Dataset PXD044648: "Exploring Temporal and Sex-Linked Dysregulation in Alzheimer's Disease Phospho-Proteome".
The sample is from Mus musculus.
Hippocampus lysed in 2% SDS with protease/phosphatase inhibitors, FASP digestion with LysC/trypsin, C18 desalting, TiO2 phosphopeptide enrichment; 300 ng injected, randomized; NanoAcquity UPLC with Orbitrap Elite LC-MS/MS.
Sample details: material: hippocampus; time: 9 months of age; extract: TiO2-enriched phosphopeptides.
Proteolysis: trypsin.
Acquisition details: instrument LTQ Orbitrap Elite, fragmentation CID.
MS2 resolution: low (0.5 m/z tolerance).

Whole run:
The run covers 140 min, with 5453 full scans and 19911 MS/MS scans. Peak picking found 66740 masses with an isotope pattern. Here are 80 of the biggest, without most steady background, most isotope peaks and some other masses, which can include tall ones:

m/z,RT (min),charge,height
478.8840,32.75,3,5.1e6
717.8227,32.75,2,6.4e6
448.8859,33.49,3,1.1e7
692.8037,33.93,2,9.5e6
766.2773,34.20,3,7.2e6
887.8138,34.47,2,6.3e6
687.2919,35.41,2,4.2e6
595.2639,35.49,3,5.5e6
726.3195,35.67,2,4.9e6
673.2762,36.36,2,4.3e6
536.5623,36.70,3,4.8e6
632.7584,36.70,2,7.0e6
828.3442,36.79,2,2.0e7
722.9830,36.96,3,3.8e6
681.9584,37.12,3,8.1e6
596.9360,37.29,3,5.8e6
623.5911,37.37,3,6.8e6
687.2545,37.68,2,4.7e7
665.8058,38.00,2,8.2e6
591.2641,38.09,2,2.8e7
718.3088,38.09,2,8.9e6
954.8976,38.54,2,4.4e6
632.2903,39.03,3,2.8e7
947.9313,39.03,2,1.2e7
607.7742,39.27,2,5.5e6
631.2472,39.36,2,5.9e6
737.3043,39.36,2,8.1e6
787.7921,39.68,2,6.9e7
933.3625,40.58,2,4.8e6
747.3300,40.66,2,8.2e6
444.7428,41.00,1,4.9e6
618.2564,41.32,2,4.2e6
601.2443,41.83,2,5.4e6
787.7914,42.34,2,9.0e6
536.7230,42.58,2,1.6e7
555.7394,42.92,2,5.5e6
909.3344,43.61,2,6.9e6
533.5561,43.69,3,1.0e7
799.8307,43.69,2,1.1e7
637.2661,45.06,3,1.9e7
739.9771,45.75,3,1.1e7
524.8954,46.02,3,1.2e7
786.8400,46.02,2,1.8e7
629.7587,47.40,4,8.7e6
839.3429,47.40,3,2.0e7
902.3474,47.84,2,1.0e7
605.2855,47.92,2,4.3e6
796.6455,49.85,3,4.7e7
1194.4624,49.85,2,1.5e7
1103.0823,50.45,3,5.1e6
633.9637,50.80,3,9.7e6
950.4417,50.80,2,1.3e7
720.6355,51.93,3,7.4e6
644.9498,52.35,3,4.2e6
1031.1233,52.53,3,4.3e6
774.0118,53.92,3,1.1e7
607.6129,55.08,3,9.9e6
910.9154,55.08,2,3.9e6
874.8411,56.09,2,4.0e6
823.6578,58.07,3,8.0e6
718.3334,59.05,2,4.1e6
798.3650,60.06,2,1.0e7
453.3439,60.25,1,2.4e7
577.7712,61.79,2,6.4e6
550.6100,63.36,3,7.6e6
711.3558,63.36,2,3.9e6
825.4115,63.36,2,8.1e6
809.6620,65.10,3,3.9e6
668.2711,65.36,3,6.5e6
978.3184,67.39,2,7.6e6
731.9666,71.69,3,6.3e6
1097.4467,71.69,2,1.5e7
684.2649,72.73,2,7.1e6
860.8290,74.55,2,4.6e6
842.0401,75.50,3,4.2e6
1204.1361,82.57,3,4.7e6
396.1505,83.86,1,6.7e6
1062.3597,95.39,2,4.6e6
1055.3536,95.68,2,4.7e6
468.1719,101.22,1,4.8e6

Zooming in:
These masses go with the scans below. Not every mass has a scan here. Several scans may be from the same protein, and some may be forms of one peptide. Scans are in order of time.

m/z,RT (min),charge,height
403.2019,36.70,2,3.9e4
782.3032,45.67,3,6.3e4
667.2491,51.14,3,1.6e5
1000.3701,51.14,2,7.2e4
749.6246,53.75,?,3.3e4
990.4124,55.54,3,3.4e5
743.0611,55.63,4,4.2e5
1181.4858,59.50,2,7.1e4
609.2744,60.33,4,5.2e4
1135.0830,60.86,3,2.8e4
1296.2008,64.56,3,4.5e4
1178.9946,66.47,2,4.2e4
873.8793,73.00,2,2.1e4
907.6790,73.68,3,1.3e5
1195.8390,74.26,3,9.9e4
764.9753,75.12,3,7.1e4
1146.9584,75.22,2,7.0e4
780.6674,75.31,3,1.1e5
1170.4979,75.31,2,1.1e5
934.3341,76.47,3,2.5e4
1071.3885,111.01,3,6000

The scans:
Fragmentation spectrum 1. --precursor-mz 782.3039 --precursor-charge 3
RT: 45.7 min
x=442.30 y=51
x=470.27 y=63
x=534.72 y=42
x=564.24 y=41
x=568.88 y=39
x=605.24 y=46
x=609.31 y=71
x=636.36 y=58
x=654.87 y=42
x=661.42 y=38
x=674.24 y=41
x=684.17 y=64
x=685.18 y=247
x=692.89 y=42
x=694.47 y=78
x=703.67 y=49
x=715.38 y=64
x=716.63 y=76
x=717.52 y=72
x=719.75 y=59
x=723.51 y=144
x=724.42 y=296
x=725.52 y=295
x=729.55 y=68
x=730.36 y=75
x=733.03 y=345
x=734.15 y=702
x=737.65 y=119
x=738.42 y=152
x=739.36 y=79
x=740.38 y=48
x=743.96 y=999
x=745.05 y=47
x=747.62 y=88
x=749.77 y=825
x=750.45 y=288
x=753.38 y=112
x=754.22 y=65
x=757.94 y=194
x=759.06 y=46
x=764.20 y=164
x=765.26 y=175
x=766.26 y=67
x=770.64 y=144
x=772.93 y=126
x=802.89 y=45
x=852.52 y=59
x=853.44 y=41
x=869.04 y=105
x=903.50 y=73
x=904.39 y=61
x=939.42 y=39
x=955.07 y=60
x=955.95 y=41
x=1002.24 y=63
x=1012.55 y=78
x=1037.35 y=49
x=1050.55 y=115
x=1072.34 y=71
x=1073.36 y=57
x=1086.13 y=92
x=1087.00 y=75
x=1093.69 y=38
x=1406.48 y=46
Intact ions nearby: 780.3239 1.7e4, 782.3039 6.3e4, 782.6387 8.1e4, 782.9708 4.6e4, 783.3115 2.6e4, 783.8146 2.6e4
Best candidate: RASYDS(ph)VEDSSESENS(ph)PVAR (confidence 0.30); alternatively RAS(ph)YDSVEDSSESENS(ph)PVAR (confidence 0.25); alternatively RASYDSVEDS(ph)SESENS(ph)PVAR (confidence 0.20); alternatively RASYDSVEDSS(ph)ESENS(ph)PVAR (confidence 0.10)
From: Protein piccolo (Pclo, Q9QYX7)
Fragment annotation, taking the likeliest candidate: y4 442.30, y5 609.31, b12-H3PO4^2 654.87, y6 723.51, b13-H2O^2 738.42, y13^2 743.96, b13^2 747.62, prec-H3PO4^3 749.77, y7 852.52, y7+i 853.44, b15^2 869.04, b16-H3PO4^2 903.50, y8 939.42, b18^2 or y18-H2O^2 1050.55, b19^2 or y19-H2O^2 1086.13, b12 1406.48

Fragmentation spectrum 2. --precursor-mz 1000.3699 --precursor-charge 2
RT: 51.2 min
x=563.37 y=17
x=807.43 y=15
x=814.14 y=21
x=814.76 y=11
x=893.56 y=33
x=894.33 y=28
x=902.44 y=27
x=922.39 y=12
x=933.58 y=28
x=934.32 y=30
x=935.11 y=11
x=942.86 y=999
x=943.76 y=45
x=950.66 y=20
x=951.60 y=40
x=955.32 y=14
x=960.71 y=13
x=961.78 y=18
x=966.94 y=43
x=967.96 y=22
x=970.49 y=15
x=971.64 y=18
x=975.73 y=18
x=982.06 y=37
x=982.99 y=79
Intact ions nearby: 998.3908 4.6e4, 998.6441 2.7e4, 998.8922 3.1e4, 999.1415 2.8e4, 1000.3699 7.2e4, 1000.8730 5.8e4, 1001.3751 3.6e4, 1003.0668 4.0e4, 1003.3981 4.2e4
Best candidate: QEDS(ph)QGS(ph)GEDEDFIRK (confidence 0.90)
From: Protein piccolo (Pclo, Q9QYX7)
Fragment annotation: none

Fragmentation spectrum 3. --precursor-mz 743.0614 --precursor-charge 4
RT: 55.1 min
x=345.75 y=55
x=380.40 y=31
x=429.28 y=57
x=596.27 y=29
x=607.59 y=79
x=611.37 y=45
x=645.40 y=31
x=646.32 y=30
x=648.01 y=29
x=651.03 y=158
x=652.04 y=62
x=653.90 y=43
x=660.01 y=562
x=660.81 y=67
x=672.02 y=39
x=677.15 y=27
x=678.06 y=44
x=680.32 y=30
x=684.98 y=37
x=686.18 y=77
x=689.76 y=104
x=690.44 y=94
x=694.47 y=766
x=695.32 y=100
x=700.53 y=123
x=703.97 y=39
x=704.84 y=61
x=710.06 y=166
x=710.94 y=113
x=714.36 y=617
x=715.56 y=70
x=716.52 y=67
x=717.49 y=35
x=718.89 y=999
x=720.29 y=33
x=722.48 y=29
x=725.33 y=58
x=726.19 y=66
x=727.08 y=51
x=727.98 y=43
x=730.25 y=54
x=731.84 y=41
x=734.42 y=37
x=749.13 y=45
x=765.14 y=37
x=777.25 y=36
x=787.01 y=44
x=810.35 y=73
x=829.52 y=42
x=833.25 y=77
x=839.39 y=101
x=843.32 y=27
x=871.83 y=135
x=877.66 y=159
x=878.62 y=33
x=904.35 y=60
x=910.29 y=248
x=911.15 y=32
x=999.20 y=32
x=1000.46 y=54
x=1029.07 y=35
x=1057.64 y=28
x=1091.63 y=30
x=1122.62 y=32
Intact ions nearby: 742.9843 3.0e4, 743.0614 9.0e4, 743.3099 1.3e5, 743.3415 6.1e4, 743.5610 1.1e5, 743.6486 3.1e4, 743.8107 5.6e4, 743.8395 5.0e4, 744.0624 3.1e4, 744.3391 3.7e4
Best candidate: LQDS(ph)SDPDTGSEEEVSSRLS(ph)PPHSPR (confidence 0.45); alternatively LQDSS(ph)DPDTGSEEEVSSRLS(ph)PPHSPR (confidence 0.35)
From: Rho guanine nucleotide exchange factor 2 (Arhgef2, Q60875), if the peptide is right
Fragment annotation, taking the likeliest candidate: y11^2 651.03, y6 690.44, y12^2 700.53, prec-H3PO4^4 718.89, b7-H3PO4 725.33, b6 726.19, y14^2 829.52, y7-H2O 839.39, y23^3 871.83, y24-H3PO4^3 877.66, y24^3 or a8 910.29, b18^2 1000.46, b20-H3PO4^2 1091.63, y20^2 1122.62

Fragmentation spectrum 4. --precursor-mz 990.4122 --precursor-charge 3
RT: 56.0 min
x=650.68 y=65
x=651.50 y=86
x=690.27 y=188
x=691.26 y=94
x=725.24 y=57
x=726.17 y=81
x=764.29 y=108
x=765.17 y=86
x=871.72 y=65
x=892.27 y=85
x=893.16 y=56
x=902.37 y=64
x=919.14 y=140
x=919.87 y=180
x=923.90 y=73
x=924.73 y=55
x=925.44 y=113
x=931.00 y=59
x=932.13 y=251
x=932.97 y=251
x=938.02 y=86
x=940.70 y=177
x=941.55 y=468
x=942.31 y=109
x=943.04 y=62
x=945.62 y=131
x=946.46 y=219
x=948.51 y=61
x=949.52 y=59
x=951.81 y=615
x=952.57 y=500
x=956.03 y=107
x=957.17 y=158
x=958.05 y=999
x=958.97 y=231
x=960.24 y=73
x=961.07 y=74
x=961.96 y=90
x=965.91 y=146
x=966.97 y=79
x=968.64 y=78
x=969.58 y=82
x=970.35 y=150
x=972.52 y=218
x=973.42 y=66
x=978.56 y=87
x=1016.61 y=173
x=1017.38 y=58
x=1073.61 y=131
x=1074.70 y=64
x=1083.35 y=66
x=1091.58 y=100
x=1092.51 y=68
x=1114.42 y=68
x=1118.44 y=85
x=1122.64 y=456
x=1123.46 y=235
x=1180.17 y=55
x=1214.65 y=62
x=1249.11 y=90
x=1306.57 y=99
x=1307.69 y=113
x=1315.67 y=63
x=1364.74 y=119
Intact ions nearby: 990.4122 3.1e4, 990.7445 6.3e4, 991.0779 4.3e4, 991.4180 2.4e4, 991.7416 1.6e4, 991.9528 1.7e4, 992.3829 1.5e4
Best candidate: LQDS(ph)SDPDTGSEEEVSSRLS(ph)PPHSPR (confidence 0.45); alternatively LQDSS(ph)DPDTGSEEEVSSRLS(ph)PPHSPR (confidence 0.30)
From: Rho guanine nucleotide exchange factor 2 (Arhgef2, Q60875), if the peptide is right
Fragment annotation, taking the likeliest candidate: y6 690.27, y6+i 691.26, b7-H3PO4 725.24, b6 726.17, b9-H3PO4 941.55, b18-H3PO4^2 951.81, prec-H3PO4^3 958.05, y17^2 965.91, y8 970.35, y18^2 1016.61, b20-H3PO4^2 1091.58, y20^2 1122.64, y24-H3PO4^2 1315.67, y24^2 1364.74

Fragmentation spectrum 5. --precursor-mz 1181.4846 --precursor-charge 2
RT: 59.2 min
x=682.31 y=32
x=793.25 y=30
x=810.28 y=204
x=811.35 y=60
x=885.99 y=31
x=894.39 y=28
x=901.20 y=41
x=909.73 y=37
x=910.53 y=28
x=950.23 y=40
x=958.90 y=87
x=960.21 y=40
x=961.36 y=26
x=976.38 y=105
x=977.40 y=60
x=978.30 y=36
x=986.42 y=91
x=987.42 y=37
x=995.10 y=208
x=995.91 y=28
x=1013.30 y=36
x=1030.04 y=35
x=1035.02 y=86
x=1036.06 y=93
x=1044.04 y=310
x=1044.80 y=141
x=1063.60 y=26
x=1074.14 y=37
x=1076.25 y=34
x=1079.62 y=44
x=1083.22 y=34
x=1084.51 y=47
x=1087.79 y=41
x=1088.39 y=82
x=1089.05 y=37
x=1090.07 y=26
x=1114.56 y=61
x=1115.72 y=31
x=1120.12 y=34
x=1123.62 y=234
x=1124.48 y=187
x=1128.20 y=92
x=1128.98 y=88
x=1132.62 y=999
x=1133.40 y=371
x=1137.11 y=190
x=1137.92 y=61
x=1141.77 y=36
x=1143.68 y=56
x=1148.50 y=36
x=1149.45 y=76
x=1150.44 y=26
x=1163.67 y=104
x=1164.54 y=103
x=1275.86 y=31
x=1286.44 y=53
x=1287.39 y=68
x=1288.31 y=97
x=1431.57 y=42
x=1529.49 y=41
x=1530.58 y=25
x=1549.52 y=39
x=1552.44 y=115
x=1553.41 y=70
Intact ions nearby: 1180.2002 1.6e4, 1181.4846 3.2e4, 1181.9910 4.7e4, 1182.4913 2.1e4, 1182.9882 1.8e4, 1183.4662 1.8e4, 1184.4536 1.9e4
Best candidate: SNQTNHKPS(ph)PDQDEEEGIWA (confidence 0.99)
From: Isoform 2 of ELKS/Rab6-interacting/CAST family member 1 (Erc1, Q99MI1-2) (or a close relative)
Fragment annotation: b6 682.31, b7-NH3 793.25, b7 810.28, b7+i 811.35, b16^2 958.90, b9-H3PO4 976.38, b9-H3PO4+i 977.40, b18-H3PO4^2 995.10, b18^2 1044.04, y9 1076.25, prec-H3PO4^2 1132.62, b19^2 1137.11, b11 1286.44, y11 1288.31, b13-H3PO4 1431.57, b13 1529.49, b13+i 1530.58, y13 1552.44, y13+i 1553.41

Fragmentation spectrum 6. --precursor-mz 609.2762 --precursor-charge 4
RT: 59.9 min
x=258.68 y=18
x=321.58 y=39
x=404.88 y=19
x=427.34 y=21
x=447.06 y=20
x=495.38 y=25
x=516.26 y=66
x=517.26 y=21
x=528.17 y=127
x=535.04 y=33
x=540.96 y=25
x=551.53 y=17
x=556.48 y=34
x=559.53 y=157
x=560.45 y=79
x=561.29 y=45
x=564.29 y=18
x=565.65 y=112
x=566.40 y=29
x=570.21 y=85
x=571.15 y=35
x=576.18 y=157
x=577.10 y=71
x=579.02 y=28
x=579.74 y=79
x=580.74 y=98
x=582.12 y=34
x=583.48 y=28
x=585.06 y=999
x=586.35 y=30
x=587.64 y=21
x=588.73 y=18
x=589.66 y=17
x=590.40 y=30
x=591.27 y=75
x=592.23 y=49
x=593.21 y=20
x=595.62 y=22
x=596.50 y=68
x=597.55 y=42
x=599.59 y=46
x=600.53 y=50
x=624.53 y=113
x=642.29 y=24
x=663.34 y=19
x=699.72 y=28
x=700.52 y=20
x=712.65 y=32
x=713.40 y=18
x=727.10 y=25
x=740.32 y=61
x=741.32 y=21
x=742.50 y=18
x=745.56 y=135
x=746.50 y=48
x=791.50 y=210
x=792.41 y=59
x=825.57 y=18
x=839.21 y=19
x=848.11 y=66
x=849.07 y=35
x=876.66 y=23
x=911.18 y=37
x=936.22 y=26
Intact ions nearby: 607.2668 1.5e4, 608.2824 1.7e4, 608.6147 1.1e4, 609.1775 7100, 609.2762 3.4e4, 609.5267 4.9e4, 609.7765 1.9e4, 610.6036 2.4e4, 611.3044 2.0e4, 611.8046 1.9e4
Best candidate: SLHRPFDDREAQELGS(ph)PEDR (confidence 0.99)
From: Rho guanine nucleotide exchange factor 2 (Arhgef2, Q60875)
Fragment annotation: y4 516.26, y4+i 517.26, y13^3 or b13^3 528.17, b14^3 565.65, prec-H3PO4^4 585.06, y6-H3PO4 642.29, y6 740.32, y6+i 741.32, y18^3 745.56, y13^2 or b13^2 791.50, b14^2 848.11, b16-H3PO4^2 911.18

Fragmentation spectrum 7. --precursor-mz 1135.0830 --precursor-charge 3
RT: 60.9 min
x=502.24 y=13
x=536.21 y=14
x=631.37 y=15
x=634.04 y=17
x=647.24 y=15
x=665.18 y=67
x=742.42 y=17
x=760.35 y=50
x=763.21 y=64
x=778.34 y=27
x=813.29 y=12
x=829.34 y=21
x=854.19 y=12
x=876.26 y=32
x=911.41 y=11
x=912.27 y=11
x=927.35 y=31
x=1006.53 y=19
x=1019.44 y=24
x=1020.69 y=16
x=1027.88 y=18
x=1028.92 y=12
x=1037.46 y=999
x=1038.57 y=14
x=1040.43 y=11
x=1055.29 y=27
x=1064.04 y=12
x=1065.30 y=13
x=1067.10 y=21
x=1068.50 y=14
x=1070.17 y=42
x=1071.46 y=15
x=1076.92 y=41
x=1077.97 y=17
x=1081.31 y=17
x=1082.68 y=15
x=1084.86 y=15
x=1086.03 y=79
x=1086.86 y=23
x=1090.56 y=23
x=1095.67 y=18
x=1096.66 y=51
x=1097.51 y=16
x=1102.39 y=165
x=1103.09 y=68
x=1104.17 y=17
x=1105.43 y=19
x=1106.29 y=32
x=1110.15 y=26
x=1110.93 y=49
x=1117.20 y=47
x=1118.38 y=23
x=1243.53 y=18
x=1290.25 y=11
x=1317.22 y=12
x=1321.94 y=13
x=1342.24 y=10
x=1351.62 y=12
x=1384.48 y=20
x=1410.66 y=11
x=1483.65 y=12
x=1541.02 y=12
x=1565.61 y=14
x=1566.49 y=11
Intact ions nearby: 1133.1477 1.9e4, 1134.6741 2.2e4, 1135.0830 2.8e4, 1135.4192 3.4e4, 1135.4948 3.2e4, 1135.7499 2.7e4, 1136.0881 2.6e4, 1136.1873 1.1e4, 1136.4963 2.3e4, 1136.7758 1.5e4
Best candidate: KLPANISEDAEEGEVS(ph)DEDS(ph)ADEM(ox)EDDC(cam)K (confidence 0.80); alternatively KLPANIS(ph)EDAEEGEVSDEDS(ph)ADEM(ox)EDDC(cam)K (confidence 0.05)
From: 1-phosphatidylinositol 4,5-bisphosphate phosphodiesterase eta-2 (Plch2, A2AP18)
Fragment annotation, taking the likeliest candidate: b19^2 1055.29, prec-H3PO4^3 1102.39

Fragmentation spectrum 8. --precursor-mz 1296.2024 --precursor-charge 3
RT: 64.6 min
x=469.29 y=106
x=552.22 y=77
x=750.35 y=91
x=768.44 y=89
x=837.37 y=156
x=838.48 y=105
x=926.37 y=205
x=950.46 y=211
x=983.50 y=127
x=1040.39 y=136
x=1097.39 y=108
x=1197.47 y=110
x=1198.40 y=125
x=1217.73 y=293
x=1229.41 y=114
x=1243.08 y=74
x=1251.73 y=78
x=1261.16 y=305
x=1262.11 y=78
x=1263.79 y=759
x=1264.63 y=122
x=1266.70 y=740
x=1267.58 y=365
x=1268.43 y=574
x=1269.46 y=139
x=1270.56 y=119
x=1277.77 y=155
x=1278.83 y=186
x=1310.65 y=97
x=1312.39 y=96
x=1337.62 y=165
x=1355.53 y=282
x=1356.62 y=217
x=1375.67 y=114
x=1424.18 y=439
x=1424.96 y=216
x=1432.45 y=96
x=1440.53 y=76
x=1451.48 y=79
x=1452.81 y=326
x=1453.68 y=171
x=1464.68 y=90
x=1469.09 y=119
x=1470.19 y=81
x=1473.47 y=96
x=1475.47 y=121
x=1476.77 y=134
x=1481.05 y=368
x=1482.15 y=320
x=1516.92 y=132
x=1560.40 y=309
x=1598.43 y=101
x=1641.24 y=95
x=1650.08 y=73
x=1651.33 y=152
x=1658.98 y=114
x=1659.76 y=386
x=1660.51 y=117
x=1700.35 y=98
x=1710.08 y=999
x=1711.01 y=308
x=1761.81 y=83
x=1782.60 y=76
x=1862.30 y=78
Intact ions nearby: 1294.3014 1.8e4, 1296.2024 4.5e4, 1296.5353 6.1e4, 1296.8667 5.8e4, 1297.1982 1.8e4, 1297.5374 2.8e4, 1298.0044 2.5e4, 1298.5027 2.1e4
Best candidate: EEPITPTSAGGPMSPQEDEAEEES(ph)DNELSSGTGDVSK (confidence 0.75); alternatively EEPITPTSAGGPMS(ph)PQEDEAEEESDNELSSGTGDVSK (confidence 0.15)
From: Rab GTPase-activating protein 1-like (Rabgap1l, A6H6A9)
Fragment annotation, taking the likeliest candidate: b4 469.29, b5-H2O 552.22, y8 750.35, b7 768.44, y9 837.37, y9+i 838.48, b9 926.37, y10 950.46, b10 983.50, b11 1040.39, b23-H2O^2 1197.47, y23-H3PO4^2 or y22^2 1217.73, y24-H3PO4^2 1261.16, prec-H3PO4^3 1263.79, y23^2 1266.70, b13 1268.43, b13+i 1269.46, b14-H2O 1337.62, b14 or b26-H3PO4^2 1355.53, y25^2 1375.67, y26^2 1424.18, y27^2 or b15 1452.81, b27^2 1469.09, y14 1475.47, b28-H3PO4^2 1476.77, y28^2 1481.05, y29^2 or b28-H2O^2 1516.92, y30^2 1560.40, b31^2 1641.24, y32-H2O^2 1650.08, y32^2 1658.98, y33^2 1710.08

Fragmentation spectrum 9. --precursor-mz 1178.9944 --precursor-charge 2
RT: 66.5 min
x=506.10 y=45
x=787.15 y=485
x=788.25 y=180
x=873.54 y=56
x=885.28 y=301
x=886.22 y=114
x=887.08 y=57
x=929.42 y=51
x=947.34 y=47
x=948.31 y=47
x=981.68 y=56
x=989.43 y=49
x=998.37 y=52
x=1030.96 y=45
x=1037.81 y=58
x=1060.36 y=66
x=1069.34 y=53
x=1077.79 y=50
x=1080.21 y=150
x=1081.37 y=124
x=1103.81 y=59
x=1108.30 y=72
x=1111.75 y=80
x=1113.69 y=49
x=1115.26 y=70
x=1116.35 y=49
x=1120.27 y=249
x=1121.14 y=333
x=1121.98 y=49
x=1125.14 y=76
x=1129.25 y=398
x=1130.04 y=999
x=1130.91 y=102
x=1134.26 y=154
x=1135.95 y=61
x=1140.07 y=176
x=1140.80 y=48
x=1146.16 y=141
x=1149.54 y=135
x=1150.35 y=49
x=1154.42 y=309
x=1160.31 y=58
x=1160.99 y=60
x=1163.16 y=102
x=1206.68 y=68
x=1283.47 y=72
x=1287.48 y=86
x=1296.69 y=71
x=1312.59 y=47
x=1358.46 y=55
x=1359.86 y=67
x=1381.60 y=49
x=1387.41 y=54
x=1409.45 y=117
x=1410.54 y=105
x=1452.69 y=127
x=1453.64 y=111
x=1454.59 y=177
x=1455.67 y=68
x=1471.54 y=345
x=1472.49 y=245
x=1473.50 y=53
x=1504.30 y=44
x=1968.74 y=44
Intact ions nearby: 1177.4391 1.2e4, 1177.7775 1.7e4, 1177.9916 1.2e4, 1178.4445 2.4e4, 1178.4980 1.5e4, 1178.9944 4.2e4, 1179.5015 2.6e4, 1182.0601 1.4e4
Best candidate: VDIITEEM(ox)PENALPS(ph)DEDDK at M+1 (confidence 0.85)
From: AP-3 complex subunit delta-1 (Ap3d1, O54774)
Fragment annotation: y4 506.10, y7-H3PO4 787.15, y7 885.28, y7+i 886.22, b8-H2O 929.42, b8 947.34, y8 998.37, y9 1069.34, y19-H3PO4^2 1080.21, prec-H3PO4^2 1129.25, b11 1287.48, y11 1312.59, b12 1358.46, y12 1409.45, y12+i 1410.54, b13-NH3 1454.59, b13-NH3+i 1455.67, b13 1471.54, b13+i 1472.49

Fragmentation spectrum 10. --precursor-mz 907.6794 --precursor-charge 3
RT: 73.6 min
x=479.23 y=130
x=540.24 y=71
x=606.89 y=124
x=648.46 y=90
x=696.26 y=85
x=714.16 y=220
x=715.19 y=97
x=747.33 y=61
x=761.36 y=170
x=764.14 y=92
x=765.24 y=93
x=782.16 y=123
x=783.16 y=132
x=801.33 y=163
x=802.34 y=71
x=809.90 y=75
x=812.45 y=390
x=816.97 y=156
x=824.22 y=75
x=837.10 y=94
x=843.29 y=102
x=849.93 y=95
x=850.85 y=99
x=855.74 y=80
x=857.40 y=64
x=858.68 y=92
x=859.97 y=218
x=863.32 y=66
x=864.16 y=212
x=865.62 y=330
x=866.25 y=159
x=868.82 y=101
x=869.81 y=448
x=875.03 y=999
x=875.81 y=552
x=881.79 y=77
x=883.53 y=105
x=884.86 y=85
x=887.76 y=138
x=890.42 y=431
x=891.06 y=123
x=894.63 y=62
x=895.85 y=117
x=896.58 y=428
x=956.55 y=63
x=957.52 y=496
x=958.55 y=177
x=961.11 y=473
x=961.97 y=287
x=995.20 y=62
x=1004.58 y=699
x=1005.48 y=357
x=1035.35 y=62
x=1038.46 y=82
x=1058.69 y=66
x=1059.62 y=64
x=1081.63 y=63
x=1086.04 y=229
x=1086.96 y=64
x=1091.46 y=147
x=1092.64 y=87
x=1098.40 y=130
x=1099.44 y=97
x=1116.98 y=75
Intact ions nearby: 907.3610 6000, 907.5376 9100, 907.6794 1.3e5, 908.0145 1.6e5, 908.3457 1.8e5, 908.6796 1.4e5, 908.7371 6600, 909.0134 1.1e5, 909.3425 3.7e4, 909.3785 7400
Best candidate: SSC(cam)SEYSPSIES(ph)DPEGFEIS(ph)PEK (confidence 0.85)
From: Protein piccolo (Pclo, Q9QYX7)
Fragment annotation: y4 540.24, y10^2 606.89, b6-H2O 696.26, b6 714.16, b6+i 715.19, y6-NH3 765.24, y6 782.16, b7-H2O 783.16, b7 801.33, b7+i 802.34, y13^2 812.45, y15-H3PO4^2 863.32, prec-H3PO4^3 875.03, b16^2 896.58, y16^2 961.11, y17^2 1004.58, y18^2 1086.04, b19^2 1091.46, b10 1098.40, b10+i 1099.44

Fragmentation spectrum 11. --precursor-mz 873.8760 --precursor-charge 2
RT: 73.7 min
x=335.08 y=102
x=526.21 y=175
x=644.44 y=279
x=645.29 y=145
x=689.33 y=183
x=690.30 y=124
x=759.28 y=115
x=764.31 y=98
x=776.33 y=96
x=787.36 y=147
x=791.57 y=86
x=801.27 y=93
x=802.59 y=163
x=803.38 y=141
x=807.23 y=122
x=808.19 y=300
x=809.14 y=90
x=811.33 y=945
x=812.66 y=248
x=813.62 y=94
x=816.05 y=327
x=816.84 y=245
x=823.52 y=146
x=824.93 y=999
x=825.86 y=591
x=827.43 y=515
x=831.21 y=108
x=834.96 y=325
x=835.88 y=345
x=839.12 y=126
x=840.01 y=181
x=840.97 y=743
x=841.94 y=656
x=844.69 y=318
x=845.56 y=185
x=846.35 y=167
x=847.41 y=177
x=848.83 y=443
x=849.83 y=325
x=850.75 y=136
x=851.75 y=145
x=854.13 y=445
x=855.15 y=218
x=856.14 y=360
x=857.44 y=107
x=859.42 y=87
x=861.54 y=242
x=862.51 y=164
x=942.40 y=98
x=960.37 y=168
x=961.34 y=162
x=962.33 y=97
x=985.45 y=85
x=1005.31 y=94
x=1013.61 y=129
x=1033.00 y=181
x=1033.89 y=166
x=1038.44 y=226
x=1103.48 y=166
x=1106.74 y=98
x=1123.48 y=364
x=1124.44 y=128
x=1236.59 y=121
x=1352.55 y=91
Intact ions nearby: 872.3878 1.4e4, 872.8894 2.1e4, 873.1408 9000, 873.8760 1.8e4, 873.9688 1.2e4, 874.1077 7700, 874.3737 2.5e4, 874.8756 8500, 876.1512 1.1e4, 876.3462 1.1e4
Best candidate: S(ph)EVDLYNSDPLVC(cam)R (confidence 0.99)
From: Monoglyceride lipase (Mgll, O35678)
Fragment annotation: y2 335.08, b5-H3PO4 526.21, y5 644.44, y5+i 645.29, b6-H3PO4 689.33, y6 or a6 759.28, b6 787.36, prec-H3PO4^2 824.93, y8-H2O 942.40, y8 960.37, b9-H3PO4 1005.31, b9 1103.48, y9 1123.48, y9+i 1124.44, y10 1236.59

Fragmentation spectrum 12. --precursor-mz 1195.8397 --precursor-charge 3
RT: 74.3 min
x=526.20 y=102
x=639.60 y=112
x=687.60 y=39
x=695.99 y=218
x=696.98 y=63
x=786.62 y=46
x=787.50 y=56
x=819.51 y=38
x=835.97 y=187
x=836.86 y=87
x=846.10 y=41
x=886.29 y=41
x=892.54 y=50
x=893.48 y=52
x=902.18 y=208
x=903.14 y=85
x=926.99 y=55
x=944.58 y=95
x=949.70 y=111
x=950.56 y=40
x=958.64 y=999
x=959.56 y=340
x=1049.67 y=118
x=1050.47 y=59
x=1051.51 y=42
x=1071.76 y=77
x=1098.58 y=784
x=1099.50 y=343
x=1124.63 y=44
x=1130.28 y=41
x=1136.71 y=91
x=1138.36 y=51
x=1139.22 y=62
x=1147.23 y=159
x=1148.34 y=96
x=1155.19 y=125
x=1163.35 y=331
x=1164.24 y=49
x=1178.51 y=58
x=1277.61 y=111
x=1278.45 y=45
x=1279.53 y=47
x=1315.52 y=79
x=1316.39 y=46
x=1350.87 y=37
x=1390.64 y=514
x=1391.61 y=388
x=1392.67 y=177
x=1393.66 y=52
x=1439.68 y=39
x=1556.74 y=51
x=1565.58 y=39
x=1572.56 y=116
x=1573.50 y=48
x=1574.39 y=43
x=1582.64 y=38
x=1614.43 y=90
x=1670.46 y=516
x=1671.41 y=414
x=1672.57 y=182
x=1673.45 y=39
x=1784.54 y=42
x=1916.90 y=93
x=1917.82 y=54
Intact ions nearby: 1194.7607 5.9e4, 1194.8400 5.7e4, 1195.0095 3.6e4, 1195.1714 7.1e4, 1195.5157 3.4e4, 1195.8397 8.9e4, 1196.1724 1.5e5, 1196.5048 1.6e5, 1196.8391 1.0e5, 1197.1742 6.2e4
Best candidate: MLPHAPGVQM(ox)QAIPEDAIPEES(ph)GDEDEEDPDK (confidence 0.45); alternatively M(ox)LPHAPGVQMQAIPEDAIPEES(ph)GDEDEEDPDK (confidence 0.40)
From: Histone deacetylase 1 (Hdac1, O09106)
Fragment annotation, taking the likeliest candidate: b12^2 639.60, b13^2 695.99, y14^2 835.97, b17^2 902.18, b18-H2O^2 949.70, b18^2 958.64, b20^2 1071.76, y19^2 1098.58, y10-H2O 1130.28, y20^2 1155.19, prec-H3PO4^3 1163.35, a11 1178.51, b12 1277.61, b12+i 1278.45, y11 1315.52, y11+i 1316.39, b13 1390.64, b13+i 1391.61, b28^2 1556.74, b29-H3PO4^2 1565.58, y14-H3PO4 1572.56, y14 1670.46

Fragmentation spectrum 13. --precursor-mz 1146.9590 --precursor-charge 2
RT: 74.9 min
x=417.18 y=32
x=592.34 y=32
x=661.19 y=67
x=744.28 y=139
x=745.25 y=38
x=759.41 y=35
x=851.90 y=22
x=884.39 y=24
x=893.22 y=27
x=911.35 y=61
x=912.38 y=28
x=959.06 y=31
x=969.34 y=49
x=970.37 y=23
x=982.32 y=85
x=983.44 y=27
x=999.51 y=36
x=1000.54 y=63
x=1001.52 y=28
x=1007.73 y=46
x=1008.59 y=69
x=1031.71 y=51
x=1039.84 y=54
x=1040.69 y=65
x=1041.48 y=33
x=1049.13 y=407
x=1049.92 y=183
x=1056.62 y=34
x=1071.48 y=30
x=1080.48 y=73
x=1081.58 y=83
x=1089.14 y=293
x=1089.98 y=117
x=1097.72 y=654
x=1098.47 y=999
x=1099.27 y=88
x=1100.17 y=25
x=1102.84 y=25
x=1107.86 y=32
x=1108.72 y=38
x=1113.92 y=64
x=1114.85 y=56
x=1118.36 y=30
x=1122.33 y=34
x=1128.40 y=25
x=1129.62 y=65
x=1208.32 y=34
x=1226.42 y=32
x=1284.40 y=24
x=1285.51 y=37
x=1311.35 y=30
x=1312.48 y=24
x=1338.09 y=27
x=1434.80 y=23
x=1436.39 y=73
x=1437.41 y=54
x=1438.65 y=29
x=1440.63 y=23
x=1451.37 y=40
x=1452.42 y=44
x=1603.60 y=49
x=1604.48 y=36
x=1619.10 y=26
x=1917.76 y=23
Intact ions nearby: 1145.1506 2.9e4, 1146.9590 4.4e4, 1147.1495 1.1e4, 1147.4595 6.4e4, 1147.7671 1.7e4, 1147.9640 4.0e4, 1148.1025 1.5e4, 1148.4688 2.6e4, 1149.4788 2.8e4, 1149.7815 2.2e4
Best candidate: T(ph)PPSNLS(ph)PIEDAS(ph)PTEELR (confidence 0.98)
From: Protein piccolo (Pclo, Q9QYX7) (or a close relative)
Fragment annotation: y3 417.18, b6-H3PO4 592.34, y6 744.28, y6+i 745.25, b7-H3PO4 759.41, y8-H3PO4 884.39, y7-H2O 893.22, y7 911.35, y7+i 912.38, b9-H3PO4 969.34, b9-H3PO4+i 970.37, y8 982.32, y8+i 983.44, y9-H3PO4 999.51, prec-H3PO4^2 1097.72, y10-H3PO4 1128.40, y10 1226.42, b12-H3PO4 1284.40, b11 1311.35, b11+i 1312.48, b13-H3PO4 1451.37, b13-H3PO4+i 1452.42, y13 1603.60, y13+i 1604.48, y16 1917.76

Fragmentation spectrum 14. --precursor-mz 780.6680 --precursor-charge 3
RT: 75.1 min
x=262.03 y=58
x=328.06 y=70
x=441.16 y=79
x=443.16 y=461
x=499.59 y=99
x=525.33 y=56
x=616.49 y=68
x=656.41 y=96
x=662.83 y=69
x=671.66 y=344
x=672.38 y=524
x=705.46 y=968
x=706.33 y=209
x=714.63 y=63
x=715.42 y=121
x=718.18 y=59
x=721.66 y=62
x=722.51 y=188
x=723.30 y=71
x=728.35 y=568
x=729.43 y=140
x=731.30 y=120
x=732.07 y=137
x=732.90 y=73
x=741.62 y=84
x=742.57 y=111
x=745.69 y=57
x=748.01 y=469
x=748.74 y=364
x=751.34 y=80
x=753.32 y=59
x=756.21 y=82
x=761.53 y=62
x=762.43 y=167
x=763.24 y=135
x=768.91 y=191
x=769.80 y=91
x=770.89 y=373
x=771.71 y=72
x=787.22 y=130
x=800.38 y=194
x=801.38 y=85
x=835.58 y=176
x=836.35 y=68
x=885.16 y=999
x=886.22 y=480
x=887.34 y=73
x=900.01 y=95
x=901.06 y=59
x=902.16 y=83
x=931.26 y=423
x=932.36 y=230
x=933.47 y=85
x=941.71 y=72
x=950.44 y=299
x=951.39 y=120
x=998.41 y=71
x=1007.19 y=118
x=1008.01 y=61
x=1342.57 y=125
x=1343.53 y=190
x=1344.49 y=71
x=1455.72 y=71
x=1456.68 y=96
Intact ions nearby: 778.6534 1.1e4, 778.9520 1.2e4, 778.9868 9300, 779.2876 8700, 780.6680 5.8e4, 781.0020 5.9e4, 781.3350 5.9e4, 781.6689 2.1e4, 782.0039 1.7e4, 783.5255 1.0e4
Best candidate: VDIITEEMPENALPS(ph)DEDDK (confidence 0.99)
From: AP-3 complex subunit delta-1 (Ap3d1, O54774)
Fragment annotation: y2 262.03, b3 328.06, b4 441.16, y7^2 443.16, y8^2 499.59, y12-H3PO4^2 or y11^2 656.41, b12-H2O^2 662.83, b12^2 671.66, y12^2 705.46, y13-H3PO4^2 721.66, b13^2 728.35, prec-H3PO4^3 748.01, y13^2 770.89, y7-H3PO4 787.22, b7 800.38, b7+i 801.38, y14^2 835.58, y7 885.16, y7+i 886.22, y15^2 900.01, b8 931.26, b8+i 932.36, y16^2 950.44, y8 998.41, y17^2 1007.19, b12 1342.57, b13 1455.72

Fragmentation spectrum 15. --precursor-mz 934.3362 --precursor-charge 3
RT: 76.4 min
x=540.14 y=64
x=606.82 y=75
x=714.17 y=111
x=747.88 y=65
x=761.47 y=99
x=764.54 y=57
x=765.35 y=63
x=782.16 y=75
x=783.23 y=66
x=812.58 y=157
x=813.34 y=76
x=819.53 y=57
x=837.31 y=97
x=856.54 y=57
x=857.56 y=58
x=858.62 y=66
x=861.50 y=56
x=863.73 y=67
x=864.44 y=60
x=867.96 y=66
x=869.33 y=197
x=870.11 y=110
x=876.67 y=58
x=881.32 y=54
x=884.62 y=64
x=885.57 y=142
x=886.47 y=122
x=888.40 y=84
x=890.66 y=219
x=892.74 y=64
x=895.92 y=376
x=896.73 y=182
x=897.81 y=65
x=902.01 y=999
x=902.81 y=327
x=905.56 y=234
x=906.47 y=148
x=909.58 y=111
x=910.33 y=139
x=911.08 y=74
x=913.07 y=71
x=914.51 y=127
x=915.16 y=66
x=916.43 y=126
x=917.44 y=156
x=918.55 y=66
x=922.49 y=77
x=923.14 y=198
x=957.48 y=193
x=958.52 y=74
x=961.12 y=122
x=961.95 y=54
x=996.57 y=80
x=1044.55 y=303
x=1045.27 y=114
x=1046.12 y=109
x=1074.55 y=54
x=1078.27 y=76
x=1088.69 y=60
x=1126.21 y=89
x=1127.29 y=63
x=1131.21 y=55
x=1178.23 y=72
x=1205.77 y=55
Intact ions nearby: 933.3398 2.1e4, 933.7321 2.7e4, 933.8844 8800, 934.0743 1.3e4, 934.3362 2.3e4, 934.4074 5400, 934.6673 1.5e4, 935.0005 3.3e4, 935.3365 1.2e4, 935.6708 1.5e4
Compared with scan 10, this peptide measures about 79.97 Da heavier. Recurring here: scan 10's b6, y4, y13^2 and y16^2. Shifted by that mass, divided by the ion's charge: that scan's b7 to 881.32, y17^2 to 1044.55, y18^2 to 1126.21.
Best candidate: SSC(cam)SEYS(ph)PSIES(ph)DPEGFEIS(ph)PEK (confidence 0.70); alternatively SSC(cam)SEYS(ph)PS(ph)IESDPEGFEIS(ph)PEK (confidence 0.10)
From: Protein piccolo (Pclo, Q9QYX7), if the peptide is right
Fragment annotation, taking the likeliest candidate: y4 540.14, b6 714.17, y12^2 747.88, y6-NH3 765.35, y13^2 812.58, y14^2 869.33, b7 881.32, y8-H3PO4 888.40, prec-H3PO4^3 902.01, y16^2 961.12, y17^2 1044.55, y18^2 1126.21

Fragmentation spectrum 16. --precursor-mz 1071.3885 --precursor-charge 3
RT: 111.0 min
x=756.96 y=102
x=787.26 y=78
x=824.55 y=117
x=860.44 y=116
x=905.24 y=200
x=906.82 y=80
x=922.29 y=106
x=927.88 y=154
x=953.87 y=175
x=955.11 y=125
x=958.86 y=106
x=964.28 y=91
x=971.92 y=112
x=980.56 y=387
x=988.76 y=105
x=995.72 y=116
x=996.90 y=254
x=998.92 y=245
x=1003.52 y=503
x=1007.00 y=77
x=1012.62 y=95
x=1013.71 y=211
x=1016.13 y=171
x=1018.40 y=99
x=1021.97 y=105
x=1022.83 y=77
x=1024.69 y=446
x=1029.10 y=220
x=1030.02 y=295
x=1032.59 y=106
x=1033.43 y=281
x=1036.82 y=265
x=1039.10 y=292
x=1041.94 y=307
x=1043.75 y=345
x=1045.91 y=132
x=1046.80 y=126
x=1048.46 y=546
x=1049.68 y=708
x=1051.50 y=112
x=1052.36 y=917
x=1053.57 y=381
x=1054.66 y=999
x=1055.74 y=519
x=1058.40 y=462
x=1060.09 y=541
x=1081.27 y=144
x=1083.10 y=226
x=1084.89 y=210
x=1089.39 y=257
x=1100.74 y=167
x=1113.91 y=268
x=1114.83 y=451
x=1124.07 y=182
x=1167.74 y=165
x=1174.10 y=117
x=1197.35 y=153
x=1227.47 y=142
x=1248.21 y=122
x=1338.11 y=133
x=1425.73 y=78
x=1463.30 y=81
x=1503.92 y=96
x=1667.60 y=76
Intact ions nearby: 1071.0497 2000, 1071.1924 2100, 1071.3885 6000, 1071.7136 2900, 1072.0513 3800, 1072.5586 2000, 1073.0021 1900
Best candidate: unknown

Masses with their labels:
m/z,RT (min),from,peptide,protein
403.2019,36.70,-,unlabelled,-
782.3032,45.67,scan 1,RASYDS(ph)VEDSSESENS(ph)PVAR (site uncertain),Pclo
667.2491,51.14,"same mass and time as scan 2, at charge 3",QEDS(ph)QGS(ph)GEDEDFIRK,Pclo
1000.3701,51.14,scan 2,QEDS(ph)QGS(ph)GEDEDFIRK,Pclo
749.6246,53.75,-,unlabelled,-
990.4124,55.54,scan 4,LQDS(ph)SDPDTGSEEEVSSRLS(ph)PPHSPR (only a guess),"Arhgef2, if the peptide is right"
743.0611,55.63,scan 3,LQDS(ph)SDPDTGSEEEVSSRLS(ph)PPHSPR (only a guess),"Arhgef2, if the peptide is right"
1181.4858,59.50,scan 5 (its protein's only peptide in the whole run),SNQTNHKPS(ph)PDQDEEEGIWA,Erc1 (or a close relative) (rests on one peptide)
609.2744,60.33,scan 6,SLHRPFDDREAQELGS(ph)PEDR,Arhgef2
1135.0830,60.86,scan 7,KLPANISEDAEEGEVS(ph)DEDS(ph)ADEM(ox)EDDC(cam)K (site uncertain),Plch2
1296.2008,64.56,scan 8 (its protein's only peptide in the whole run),EEPITPTSAGGPMSPQEDEAEEES(ph)DNELSSGTGDVSK (site uncertain),Rabgap1l (rests on one peptide)
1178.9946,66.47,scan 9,VDIITEEM(ox)PENALPS(ph)DEDDK at M+1,Ap3d1
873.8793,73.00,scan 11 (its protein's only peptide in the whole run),S(ph)EVDLYNSDPLVC(cam)R,Mgll (rests on one peptide)
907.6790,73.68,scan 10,SSC(cam)SEYSPSIES(ph)DPEGFEIS(ph)PEK,Pclo
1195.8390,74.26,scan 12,MLPHAPGVQM(ox)QAIPEDAIPEES(ph)GDEDEEDPDK (site uncertain),Hdac1
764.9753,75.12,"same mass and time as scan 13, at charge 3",T(ph)PPSNLS(ph)PIEDAS(ph)PTEELR,Pclo (or a close relative)
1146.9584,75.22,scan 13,T(ph)PPSNLS(ph)PIEDAS(ph)PTEELR,Pclo (or a close relative)
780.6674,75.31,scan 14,VDIITEEMPENALPS(ph)DEDDK,Ap3d1
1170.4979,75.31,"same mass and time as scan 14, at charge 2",VDIITEEMPENALPS(ph)DEDDK,Ap3d1
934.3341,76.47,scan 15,SSC(cam)SEYS(ph)PSIES(ph)DPEGFEIS(ph)PEK (uncertain),"Pclo, if the peptide is right"
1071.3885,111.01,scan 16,unlabelled,-

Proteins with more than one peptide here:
- Scans 1, 2, 10 and 13: 4 peptides of Protein piccolo (Pclo, Q9QYX7). These scans cover residues 1442-1461, 1478-1493, 1760-1778 and 1789-1811 of its 5068 residues. 1 of the peptides could also come from a close relative. Scan 15 may belong here too.